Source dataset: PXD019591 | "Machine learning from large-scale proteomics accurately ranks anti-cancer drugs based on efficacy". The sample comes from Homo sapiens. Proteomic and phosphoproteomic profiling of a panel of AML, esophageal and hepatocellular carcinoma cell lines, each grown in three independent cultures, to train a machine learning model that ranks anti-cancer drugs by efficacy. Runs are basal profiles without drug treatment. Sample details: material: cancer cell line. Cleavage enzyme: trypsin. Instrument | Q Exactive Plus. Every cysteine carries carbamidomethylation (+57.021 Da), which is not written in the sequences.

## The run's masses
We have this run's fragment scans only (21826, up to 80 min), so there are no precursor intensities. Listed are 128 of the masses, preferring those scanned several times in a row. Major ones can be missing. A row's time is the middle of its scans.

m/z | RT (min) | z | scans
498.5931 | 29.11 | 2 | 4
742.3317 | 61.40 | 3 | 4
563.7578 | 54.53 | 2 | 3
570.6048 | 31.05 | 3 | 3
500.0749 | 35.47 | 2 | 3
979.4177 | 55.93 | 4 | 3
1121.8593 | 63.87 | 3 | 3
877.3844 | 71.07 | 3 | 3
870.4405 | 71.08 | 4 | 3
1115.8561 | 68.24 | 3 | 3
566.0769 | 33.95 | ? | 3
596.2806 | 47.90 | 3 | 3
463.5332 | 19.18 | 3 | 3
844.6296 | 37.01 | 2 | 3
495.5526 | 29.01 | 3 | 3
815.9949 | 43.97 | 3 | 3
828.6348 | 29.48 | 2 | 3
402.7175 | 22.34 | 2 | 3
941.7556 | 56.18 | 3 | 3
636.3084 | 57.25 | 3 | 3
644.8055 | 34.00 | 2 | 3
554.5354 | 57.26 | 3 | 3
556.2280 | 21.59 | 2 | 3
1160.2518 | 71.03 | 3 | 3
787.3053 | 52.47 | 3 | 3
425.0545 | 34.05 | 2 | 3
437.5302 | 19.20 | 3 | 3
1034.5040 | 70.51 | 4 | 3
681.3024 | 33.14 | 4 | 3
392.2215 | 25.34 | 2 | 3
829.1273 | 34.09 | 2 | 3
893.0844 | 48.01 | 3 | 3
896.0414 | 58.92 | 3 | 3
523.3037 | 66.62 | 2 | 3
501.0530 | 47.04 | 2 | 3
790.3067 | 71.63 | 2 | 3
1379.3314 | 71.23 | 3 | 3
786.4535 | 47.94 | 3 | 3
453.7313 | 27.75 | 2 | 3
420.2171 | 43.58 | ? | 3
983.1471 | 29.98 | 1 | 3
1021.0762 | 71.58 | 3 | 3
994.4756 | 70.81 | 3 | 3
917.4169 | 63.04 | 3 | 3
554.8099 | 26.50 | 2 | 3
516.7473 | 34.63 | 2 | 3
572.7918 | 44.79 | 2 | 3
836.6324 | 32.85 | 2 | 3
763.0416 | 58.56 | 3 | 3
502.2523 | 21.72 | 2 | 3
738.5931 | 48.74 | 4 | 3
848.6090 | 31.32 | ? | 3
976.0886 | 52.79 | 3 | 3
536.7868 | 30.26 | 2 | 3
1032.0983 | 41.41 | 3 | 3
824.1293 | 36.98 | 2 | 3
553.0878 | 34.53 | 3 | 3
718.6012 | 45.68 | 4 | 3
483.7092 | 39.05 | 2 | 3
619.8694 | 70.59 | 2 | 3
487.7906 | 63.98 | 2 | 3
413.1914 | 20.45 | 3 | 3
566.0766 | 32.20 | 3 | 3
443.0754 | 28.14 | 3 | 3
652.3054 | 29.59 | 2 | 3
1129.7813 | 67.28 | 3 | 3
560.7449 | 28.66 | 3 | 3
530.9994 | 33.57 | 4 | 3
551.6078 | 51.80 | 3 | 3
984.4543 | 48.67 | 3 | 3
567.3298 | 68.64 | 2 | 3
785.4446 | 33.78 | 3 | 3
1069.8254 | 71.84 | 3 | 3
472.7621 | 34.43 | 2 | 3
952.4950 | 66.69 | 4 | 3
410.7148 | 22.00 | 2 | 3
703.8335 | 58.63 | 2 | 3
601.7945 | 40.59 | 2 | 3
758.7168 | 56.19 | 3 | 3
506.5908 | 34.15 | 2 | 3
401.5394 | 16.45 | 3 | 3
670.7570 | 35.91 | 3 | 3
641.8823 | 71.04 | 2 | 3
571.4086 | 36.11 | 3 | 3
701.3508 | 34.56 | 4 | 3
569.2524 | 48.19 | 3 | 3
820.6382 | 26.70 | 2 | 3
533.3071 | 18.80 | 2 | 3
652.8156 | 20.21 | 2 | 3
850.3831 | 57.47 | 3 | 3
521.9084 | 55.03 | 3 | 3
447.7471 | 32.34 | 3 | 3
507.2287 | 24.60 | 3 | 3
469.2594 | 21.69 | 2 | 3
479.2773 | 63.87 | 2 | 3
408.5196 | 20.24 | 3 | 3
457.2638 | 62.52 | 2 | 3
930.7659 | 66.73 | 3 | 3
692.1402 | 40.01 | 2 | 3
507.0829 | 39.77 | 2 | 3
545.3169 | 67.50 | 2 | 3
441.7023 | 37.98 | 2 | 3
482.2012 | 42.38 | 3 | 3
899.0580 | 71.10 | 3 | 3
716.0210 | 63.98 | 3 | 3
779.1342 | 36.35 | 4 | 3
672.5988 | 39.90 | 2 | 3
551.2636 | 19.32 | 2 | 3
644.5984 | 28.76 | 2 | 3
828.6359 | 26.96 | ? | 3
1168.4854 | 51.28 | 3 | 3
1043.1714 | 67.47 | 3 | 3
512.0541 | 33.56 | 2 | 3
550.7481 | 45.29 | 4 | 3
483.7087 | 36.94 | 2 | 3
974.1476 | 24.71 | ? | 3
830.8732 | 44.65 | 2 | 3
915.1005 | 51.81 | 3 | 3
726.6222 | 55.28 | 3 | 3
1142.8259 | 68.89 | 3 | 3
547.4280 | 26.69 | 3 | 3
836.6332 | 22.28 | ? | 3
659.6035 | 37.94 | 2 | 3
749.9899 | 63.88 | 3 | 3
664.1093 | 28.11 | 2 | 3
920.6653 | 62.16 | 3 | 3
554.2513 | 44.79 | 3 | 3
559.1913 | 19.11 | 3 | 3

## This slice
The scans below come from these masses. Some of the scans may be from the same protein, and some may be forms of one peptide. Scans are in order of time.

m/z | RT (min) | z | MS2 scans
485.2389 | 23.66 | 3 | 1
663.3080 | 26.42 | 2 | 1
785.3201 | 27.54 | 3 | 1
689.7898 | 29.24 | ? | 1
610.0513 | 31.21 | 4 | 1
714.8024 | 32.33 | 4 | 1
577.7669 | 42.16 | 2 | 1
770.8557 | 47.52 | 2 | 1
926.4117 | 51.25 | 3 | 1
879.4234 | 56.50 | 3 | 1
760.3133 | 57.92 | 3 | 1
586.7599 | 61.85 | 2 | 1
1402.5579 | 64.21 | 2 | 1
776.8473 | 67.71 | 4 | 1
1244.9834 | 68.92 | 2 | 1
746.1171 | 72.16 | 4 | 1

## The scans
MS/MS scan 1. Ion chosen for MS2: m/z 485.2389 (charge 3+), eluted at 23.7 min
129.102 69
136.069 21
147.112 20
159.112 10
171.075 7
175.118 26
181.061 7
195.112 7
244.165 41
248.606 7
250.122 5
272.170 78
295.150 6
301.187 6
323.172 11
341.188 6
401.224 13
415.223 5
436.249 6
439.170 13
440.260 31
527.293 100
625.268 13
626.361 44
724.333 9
Fragment ions: b2²⁺ 129.102 | y1 175.118 | y2 272.170 | y3-H3PO4 341.188 | b7²⁺ 415.223 | y3 439.170 | y4-H3PO4 440.260 | y5-H3PO4 527.293 | y5 625.268 | y6-H3PO4 626.361 | y6 724.333
Match: KKEQSEVSVS[+79.9663]PR (very strong)
Protein: Arginine/serine-rich coiled-coil protein 2 (RSRC2, Q7L4I2)

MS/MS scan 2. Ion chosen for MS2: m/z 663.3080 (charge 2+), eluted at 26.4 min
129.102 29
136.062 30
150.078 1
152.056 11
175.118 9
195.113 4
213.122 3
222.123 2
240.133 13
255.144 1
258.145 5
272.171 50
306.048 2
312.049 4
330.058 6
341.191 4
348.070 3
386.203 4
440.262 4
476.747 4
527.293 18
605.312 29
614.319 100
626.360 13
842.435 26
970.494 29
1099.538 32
Fragment ions: y1 175.118 | b2-H2O 240.133 | y2-NH3 255.144 | b2 258.145 | y2 272.171 | y3-H3PO4 341.191 | b3 386.203 | y4-H3PO4 440.262 | y5-H3PO4 527.293 | precursor-H3PO4²⁺ 614.319 | y6-H3PO4 626.360 | y8-H3PO4 842.435 | y9-H3PO4 970.494 | y10-H3PO4 1099.538
Match: KEQSEVSVS[+79.9663]PR (very strong)
Protein: Arginine/serine-rich coiled-coil protein 2 (RSRC2, Q7L4I2)

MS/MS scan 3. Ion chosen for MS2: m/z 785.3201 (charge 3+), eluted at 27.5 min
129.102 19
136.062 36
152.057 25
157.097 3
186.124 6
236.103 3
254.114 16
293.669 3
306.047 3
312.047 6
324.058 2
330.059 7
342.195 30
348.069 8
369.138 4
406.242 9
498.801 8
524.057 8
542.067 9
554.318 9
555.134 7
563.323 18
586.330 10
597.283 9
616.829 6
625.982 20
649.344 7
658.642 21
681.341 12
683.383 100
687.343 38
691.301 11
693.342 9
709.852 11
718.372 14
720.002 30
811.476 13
Fragment ions: int(GK) 186.124 | b3-H3PO4 254.114 | y6²⁺ 293.669 | y7²⁺ 342.195 | b4-H3PO4 369.138 | y8²⁺ 406.242 | y10²⁺ 498.801 | y11-H2O²⁺ 554.318 | y11²⁺ 563.323 | y6 586.330 | y13²⁺ 649.344 | y7 683.383 | y8 811.476
Match: S[+79.9663]PSDAGKS[+79.9663]S[+79.9663]GDEGKKPPSGIGR (weak); else SPS[+79.9663]DAGKS[+79.9663]S[+79.9663]GDEGKKPPSGIGR (very weak); else S[+79.9663]PS[+79.9663]DAGKSS[+79.9663]GDEGKKPPSGIGR (very weak); else S[+79.9663]PS[+79.9663]DAGKS[+79.9663]SGDEGKKPPSGIGR (very weak)
Too few site-determining ions to place the modification firmly.
Protein: Neuron navigator 3 (NAV3, Q8IVL0), if the peptide is right

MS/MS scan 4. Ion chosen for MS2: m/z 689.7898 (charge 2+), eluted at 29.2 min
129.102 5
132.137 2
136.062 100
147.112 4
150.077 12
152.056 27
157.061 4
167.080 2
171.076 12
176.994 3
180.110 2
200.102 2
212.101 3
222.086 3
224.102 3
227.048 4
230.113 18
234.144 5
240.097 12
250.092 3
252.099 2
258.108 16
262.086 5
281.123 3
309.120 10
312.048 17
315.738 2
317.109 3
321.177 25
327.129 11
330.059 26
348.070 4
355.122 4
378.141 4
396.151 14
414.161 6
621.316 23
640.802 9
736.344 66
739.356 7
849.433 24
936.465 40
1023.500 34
Fragment ions: y1-H2O 129.102 | y1 147.112 | b2-H3PO4 157.061 | y2 234.144 | b3-H3PO4 258.108 | int(DSN) 317.109 | y3 321.177 | y6 621.316 | precursor-H3PO4²⁺ 640.802 | y7 736.344 | y8 849.433 | y9 936.465 | y10 1023.500
Match: SS[+79.9663]TSSIDSNVSSK (weak); else S[+79.9663]STSSIDSNVSSK (very weak)
Too few site-determining ions to place the modification firmly.
Protein: Neuron navigator 3 (NAV3, Q8IVL0)

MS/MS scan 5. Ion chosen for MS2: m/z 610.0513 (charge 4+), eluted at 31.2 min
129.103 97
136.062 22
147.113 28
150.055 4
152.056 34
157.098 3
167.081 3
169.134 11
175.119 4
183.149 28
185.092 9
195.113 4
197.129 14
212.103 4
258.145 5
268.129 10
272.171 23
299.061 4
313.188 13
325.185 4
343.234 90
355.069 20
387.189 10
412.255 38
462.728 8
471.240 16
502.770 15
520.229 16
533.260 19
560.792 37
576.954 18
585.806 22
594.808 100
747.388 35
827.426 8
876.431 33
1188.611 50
Fragment ions: -
Match: unknown

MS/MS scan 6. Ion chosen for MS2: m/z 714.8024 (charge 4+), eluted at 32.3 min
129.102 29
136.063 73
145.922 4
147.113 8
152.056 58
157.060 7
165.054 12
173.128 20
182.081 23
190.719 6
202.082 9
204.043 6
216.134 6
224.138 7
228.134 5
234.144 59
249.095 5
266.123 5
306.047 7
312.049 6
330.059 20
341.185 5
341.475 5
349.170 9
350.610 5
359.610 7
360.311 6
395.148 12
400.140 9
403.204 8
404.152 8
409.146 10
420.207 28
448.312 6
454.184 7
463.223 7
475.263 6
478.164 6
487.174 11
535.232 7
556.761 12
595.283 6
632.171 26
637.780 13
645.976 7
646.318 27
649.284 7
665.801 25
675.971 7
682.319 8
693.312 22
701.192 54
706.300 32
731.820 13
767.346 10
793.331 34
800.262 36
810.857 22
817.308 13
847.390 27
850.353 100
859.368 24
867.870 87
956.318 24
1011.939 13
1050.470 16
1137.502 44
Fragment ions: y1-H2O 129.102 | y1 147.113 | int(NS) 202.082 | y2-H2O 216.134 | int(IN) 228.134 | y2 234.144 | b2-NH3 249.095 | b2 266.123 | y3 349.170 | b6-H2O²⁺ 359.610 | b7-H2O²⁺ 409.146 | y4 420.207 | y5 535.232 | b5-NH3 632.171 | y13²⁺ 637.780 | y6 649.284 | y7 706.300 | y15²⁺ 731.820 | y16²⁺ 767.346 | y8 793.331 | y17²⁺ 810.857 | y9 850.353 | y18-NH3²⁺ 859.368 | y18²⁺ 867.870 | y11 1050.470 | y12 1137.502
Match: QHS[+79.9663]SESVSSINSATSHSSIGSGNDADSK (weak); else QHSS[+79.9663]ESVSSINSATSHSSIGSGNDADSK (very weak); else QHSSES[+79.9663]VSSINSATSHSSIGSGNDADSK (very weak); else QHSSESVS[+79.9663]SINSATSHSSIGSGNDADSK (very weak)
Too few site-determining ions to place the modification firmly.
Protein: Neuron navigator 3 (NAV3, Q8IVL0)

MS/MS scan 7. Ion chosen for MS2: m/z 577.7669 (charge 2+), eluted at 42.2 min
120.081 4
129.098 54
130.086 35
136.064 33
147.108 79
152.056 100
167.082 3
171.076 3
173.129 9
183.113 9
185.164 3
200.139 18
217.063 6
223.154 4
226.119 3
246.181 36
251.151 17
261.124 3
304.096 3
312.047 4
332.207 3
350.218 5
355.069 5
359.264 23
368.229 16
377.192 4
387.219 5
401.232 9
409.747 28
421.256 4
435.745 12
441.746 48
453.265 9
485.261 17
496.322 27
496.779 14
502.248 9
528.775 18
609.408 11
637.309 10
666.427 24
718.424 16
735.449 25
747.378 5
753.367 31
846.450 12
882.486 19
Fragment ions: y1-NH3 130.086 | y2 246.181 | b3-H2O 304.096 | int(HLV) 350.218 | y3 359.264 | y7-H3PO4²⁺ 368.229 | int(GLHL) 421.256 | y8-H3PO4²⁺ 441.746 | y9-H3PO4²⁺ 485.261 | y4 496.322 | precursor-H3PO4²⁺ 528.775 | y5 609.408 | y6 666.427 | y7-H3PO4 735.449 | y8-H3PO4 882.486
Match: SSM[+15.9949]S[+79.9663]GLHLVK (very strong)
Protein: Acetyl-CoA carboxylase 1 (ACACA, Q13085)

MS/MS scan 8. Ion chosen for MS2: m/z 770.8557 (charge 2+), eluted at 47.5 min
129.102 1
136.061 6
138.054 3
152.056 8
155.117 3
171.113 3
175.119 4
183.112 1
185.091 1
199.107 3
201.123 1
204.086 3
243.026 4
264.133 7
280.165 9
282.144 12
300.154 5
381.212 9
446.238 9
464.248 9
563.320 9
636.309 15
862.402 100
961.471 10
Fragment ions: int(PT-CO) 171.113 | y1 175.119 | b2-H3PO4 183.112 | int(SP) 185.091 | int(PT) 199.107 | int(TV) 201.123 | b3-H3PO4 280.165 | int(PTT-H2O) 282.144 | int(PTT) 300.154 | b4-H3PO4 381.212 | y5 636.309 | y7 862.402 | y8 961.471
Match: S[+79.9663]LPTTVPESPNYR (weak); else SLPT[+79.9663]TVPESPNYR (weak); else SLPTT[+79.9663]VPESPNYR (very weak)
Too few site-determining ions to place the modification firmly.
Protein: La-related protein 1 (LARP1, Q6PKG0)

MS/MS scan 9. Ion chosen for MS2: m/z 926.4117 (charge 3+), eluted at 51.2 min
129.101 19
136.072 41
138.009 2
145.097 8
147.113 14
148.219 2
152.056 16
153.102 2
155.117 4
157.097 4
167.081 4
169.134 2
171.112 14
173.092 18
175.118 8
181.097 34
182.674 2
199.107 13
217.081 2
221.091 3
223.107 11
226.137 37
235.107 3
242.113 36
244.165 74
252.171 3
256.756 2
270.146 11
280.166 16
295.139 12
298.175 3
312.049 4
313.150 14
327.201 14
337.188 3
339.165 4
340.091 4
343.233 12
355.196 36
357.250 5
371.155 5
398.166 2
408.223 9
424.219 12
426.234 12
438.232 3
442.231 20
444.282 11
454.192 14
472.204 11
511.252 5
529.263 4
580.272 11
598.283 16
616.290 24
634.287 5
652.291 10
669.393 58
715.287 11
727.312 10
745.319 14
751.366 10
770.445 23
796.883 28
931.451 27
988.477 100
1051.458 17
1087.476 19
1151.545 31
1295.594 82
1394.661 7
Fragment ions: y1-H2O 129.101 | a2 145.097 | y1 147.113 | b2 173.092 | b3-H2O 242.113 | y2 244.165 | int(PTV-H2O) 280.166 | int(PTV) 298.175 | b4-H2O 355.196 | y3 357.250 | int(PSEG) 371.155 | b5-H2O 442.231 | y4 444.282 | int(PSEGT) 472.204 | b6-H2O 529.263 | b7-H2O 616.290 | y8 931.451 | y9 988.477 | y10 1151.545
Match: TASISSSPSEGTPTVGS[+79.9663]YGCTPQ[+0.9840]SLPK (strong)
Protein: La-related protein 1 (LARP1, Q6PKG0)

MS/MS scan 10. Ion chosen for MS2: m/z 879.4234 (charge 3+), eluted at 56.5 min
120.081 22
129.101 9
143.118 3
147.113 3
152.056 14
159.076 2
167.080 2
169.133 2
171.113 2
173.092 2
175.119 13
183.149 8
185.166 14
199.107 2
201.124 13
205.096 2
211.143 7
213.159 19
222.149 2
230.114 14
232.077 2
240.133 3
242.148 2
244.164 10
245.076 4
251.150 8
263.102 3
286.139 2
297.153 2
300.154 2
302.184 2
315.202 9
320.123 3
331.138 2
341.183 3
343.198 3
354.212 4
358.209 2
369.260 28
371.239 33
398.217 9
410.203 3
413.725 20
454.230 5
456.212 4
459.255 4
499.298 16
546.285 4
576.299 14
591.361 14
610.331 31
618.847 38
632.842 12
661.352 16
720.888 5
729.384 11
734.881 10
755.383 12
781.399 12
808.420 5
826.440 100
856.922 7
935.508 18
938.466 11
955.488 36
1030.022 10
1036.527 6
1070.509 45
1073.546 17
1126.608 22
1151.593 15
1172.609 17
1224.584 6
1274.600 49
Fragment ions: imm F 120.081 | int(LG-CO) 143.118 | int(LG) 171.113 | y1 175.119 | a2 185.166 | int(PT) 199.107 | int(GF) 205.096 | b2 213.159 | int(DE) 245.076 | int(FD) 263.102 | b6-NH3²⁺ 302.184 | int(GFD) 320.123 | y3-NH3 354.212 | b3 369.260 | y3 371.239 | y7²⁺ 413.725 | int(EQPV) 454.230 | b10-H2O²⁺ 459.255 | y4 499.298 | b12-H3PO4²⁺ 576.299 | y5-H2O 610.331 | b13-H3PO4²⁺ 632.842 | b14-H3PO4²⁺ 661.352 | y6 729.384 | b15-H3PO4²⁺ 734.881 | y7 826.440 | b17-H3PO4²⁺ 856.922 | b10 935.508 | y8 955.488 | y9 1070.509 | b12-H3PO4 1151.593 | y11 1274.600
Match: VLRPPGGGSNFS[+79.9663]LGFDEPTEQPVR (strong); else VLRPPGGGS[+79.9663]NFSLGFDEPTEQPVR (very weak)
Too few site-determining ions to place the modification firmly.
Protein: Jupiter microtubule associated homolog 1 (JPT1, Q9UK76)

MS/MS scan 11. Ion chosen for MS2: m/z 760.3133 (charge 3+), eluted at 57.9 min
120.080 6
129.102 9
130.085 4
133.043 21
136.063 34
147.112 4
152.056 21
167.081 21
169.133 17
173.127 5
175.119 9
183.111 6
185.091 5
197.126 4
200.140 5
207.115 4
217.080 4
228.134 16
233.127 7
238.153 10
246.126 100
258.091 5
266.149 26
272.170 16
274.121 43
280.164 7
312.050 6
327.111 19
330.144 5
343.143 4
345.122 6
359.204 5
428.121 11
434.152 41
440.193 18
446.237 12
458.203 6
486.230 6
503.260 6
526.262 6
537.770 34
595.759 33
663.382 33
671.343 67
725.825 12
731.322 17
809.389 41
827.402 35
Fragment ions: a1 133.043 | int(PS-H2O) 167.081 | int(PV-CO) 169.133 | y1 175.119 | int(PS) 185.091 | int(PV) 197.126 | a2 246.126 | int(CP) 258.091 | y2 272.170 | b2 274.121 | int(CPS-H2O) 327.111 | int(CPS) 345.122 | y3 359.204 | int(PYS[+79.9663]) 428.121 | b3 434.152 | y4 446.237 | int(ICPS) 458.203 | y11-H3PO4²⁺ 595.759 | y6 671.343 | y13-H3PO4²⁺ 725.825 | b6 731.322 | y8-H3PO4 827.402
Match: CICPSLPYS[+79.9663]PVSS[+79.9663]PQSSPR (moderate); else CICPSLPYS[+79.9663]PVS[+79.9663]SPQSSPR (very weak)
Too few site-determining ions to place the modification firmly.
Protein: Calcium/calmodulin-dependent protein kinase kinase 2 (CAMKK2, Q96RR4)

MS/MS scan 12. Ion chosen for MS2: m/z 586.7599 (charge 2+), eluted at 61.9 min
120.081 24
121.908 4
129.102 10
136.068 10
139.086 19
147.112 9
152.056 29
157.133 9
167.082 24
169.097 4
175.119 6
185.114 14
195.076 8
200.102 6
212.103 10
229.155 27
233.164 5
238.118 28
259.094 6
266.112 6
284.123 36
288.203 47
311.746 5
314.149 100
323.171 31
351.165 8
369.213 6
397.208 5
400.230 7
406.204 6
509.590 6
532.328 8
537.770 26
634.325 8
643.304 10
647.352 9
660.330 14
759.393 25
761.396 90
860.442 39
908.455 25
Fragment ions: imm F 120.081 | b2-H3PO4 167.082 | y2 229.155 | b3-H3PO4 314.149 | y4 532.328 | precursor-H3PO4²⁺ 537.770 | y5 647.352 | y6 761.396
Match: S[+79.9663]PFNDRFPL (very strong)
Protein: Pre-mRNA cleavage complex 2 protein Pcf11 (PCF11, O94913)

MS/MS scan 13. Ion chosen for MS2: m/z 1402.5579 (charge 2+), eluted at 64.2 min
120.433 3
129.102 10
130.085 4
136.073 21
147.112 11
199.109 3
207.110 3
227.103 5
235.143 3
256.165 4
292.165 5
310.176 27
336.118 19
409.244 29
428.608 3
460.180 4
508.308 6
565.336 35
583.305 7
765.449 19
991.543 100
Fragment ions: y1-H2O 129.102 | y1-NH3 130.085 | imm Y 136.073 | y1 147.112 | int(EP-CO) 199.109 | int(EP) 227.103 | int(GVV) 256.165 | y2-H2O 292.165 | y2 310.176 | int(YGD) 336.118 | y3 409.244 | b5-H2O 460.180 | y4 508.308 | y5 565.336 | int(PESLGV) 583.305 | y7 765.449 | y9 991.543
Match: AAYGDLS[+79.9663]S[+79.9663]EEEEENEPESLGVVYK (moderate); else AAY[+79.9663]GDLSS[+79.9663]EEEEENEPESLGVVYK (very weak); else AAY[+79.9663]GDLS[+79.9663]SEEEEENEPESLGVVYK (very weak)
Too few site-determining ions to place the modification firmly.
Protein: E3 ubiquitin-protein ligase RNF113A (RNF113A, O15541)

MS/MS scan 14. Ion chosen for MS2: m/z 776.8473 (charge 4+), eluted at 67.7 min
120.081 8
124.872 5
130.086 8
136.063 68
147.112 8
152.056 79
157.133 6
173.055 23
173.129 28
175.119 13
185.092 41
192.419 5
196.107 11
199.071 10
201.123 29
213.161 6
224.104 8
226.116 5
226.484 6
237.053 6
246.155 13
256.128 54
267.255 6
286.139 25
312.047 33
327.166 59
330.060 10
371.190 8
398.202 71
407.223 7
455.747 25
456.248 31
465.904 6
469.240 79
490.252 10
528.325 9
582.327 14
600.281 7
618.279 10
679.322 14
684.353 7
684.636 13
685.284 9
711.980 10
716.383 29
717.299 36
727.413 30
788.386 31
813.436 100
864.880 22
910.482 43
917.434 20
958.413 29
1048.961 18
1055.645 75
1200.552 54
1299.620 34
Fragment ions: y1 175.119 | b3-H2O 196.107 | y2 246.155 | y8²⁺ 407.223 | y9²⁺ 455.747 | y10-H3PO4²⁺ 490.252 | y7 716.383 | y8 813.436 | y9 910.482
Match: AAAAAALSGAGT[+79.9663]PPAGGGAGGGGAGGGGS[+79.9663]PPGGWAVAR (very weak); else AAAAAALS[+79.9663]GAGT[+79.9663]PPAGGGAGGGGAGGGGSPPGGWAVAR (very weak); else AAAAAALS[+79.9663]GAGTPPAGGGAGGGGAGGGGS[+79.9663]PPGGWAVAR (very weak)
Too few site-determining ions to place the modification firmly.
Protein: Forkhead box protein K2 (FOXK2, Q01167), if the peptide is right

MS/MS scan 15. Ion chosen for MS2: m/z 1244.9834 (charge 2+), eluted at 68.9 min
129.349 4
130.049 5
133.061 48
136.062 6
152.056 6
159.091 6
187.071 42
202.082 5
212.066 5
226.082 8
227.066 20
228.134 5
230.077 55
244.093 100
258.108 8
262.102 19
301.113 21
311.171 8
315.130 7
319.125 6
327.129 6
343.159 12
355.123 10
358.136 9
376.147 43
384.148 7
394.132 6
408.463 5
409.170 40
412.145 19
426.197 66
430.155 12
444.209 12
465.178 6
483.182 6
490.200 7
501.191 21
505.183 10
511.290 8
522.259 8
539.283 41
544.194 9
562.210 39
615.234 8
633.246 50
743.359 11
Fragment ions: y1 133.061 | imm W 159.091 | int(GE) 187.071 | a2 202.082 | b2-H2O 212.066 | int(NL) 228.134 | b2 230.077 | y2-H2O 244.093 | int(EAG) 258.108 | y2 262.102 | y3-H2O 301.113 | int(AGEG) 315.130 | y3 319.125 | b3 343.159 | y4-H2O 358.136 | y4 376.147 | b4-H2O 426.197 | int(QGDE) 430.155 | b4 444.209 | y5 505.183 | b5-H2O 539.283 | y6-H2O 544.194 | y6 562.210 | y7-H2O 615.234 | y7 633.246 | b6 743.359
Match: DNLTLWTSDT[+79.9663]QGDEAEAGEGGEN (weak); else DNLTLWTS[+79.9663]DTQGDEAEAGEGGEN (very weak); else DNLTLWT[+79.9663]SDTQGDEAEAGEGGEN (very weak)
Too few site-determining ions to place the modification firmly.
Protein: 14-3-3 protein zeta/delta (YWHAZ, P63104)

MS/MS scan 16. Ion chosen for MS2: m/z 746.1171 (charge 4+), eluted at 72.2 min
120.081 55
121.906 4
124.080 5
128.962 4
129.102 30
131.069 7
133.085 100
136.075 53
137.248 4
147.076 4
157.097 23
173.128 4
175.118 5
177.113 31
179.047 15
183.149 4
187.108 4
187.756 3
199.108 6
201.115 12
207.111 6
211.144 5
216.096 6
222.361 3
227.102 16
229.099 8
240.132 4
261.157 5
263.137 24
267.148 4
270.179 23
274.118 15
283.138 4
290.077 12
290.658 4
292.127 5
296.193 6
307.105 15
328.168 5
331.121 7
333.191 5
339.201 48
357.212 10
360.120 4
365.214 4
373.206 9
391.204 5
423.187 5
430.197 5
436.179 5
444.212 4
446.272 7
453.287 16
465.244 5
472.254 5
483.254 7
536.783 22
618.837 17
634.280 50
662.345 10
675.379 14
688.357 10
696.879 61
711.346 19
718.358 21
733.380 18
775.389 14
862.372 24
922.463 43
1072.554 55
Fragment ions: y1 175.118 | y4 446.272 | y10²⁺ 536.783 | y6 662.345 | y7 733.380 | y10 1072.554
Match: TRS[+79.9663]PDVISSASTALSQDIPEIASEALSR (very weak); else T[+79.9663]RSPDVISSASTALSQDIPEIASEALSR (very weak); else TRSPDVIS[+79.9663]SASTALSQDIPEIASEALSR (very weak)
Too few site-determining ions to place the modification firmly.
Protein: Enhancer of mRNA-decapping protein 4 (EDC4, Q6P2E9), if the peptide is right

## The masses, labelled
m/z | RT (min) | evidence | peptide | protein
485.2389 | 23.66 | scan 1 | KKEQSEVSVS[+79.9663]PR | RSRC2
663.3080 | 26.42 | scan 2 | KEQSEVSVS[+79.9663]PR | RSRC2
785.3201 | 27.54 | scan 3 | S[+79.9663]PSDAGKS[+79.9663]S[+79.9663]GDEGKKPPSGIGR (only a guess) | NAV3, if the peptide is right
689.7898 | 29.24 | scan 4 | SS[+79.9663]TSSIDSNVSSK (site uncertain) | NAV3
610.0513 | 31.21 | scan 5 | unlabelled | -
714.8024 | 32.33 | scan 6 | QHS[+79.9663]SESVSSINSATSHSSIGSGNDADSK (site uncertain) | NAV3
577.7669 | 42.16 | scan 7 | SSM[+15.9949]S[+79.9663]GLHLVK | ACACA
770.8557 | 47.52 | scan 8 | S[+79.9663]LPTTVPESPNYR (site uncertain) | LARP1
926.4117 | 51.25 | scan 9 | TASISSSPSEGTPTVGS[+79.9663]YGCTPQ[+0.9840]SLPK | LARP1
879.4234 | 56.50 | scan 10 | VLRPPGGGSNFS[+79.9663]LGFDEPTEQPVR (site uncertain) | JPT1
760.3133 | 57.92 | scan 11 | CICPSLPYS[+79.9663]PVSS[+79.9663]PQSSPR (site uncertain) | CAMKK2
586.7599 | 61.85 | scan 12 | S[+79.9663]PFNDRFPL | PCF11
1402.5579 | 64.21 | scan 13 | AAYGDLS[+79.9663]S[+79.9663]EEEEENEPESLGVVYK (site uncertain) | RNF113A
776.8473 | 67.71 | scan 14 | AAAAAALSGAGT[+79.9663]PPAGGGAGGGGAGGGGS[+79.9663]PPGGWAVAR (only a guess) | FOXK2, if the peptide is right
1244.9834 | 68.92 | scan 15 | DNLTLWTSDT[+79.9663]QGDEAEAGEGGEN (site uncertain) | YWHAZ
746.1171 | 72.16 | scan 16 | TRS[+79.9663]PDVISSASTALSQDIPEIASEALSR (only a guess) | EDC4, if the peptide is right

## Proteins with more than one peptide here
- Scans 1 and 2: 2 peptides of Arginine/serine-rich coiled-coil protein 2 (RSRC2, Q7L4I2). These scans cover residues 23-34 of its 434 residues.
- Scans 4 and 6: 2 peptides of Neuron navigator 3 (NAV3, Q8IVL0). These scans cover residues 1157-1169 and 1667-1694 of its 2385 residues. Scan 3 may belong here too.
- Scans 8 and 9: 2 peptides of La-related protein 1 (LARP1, Q6PKG0). These scans cover residues 766-778 and 845-871 of its 1096 residues.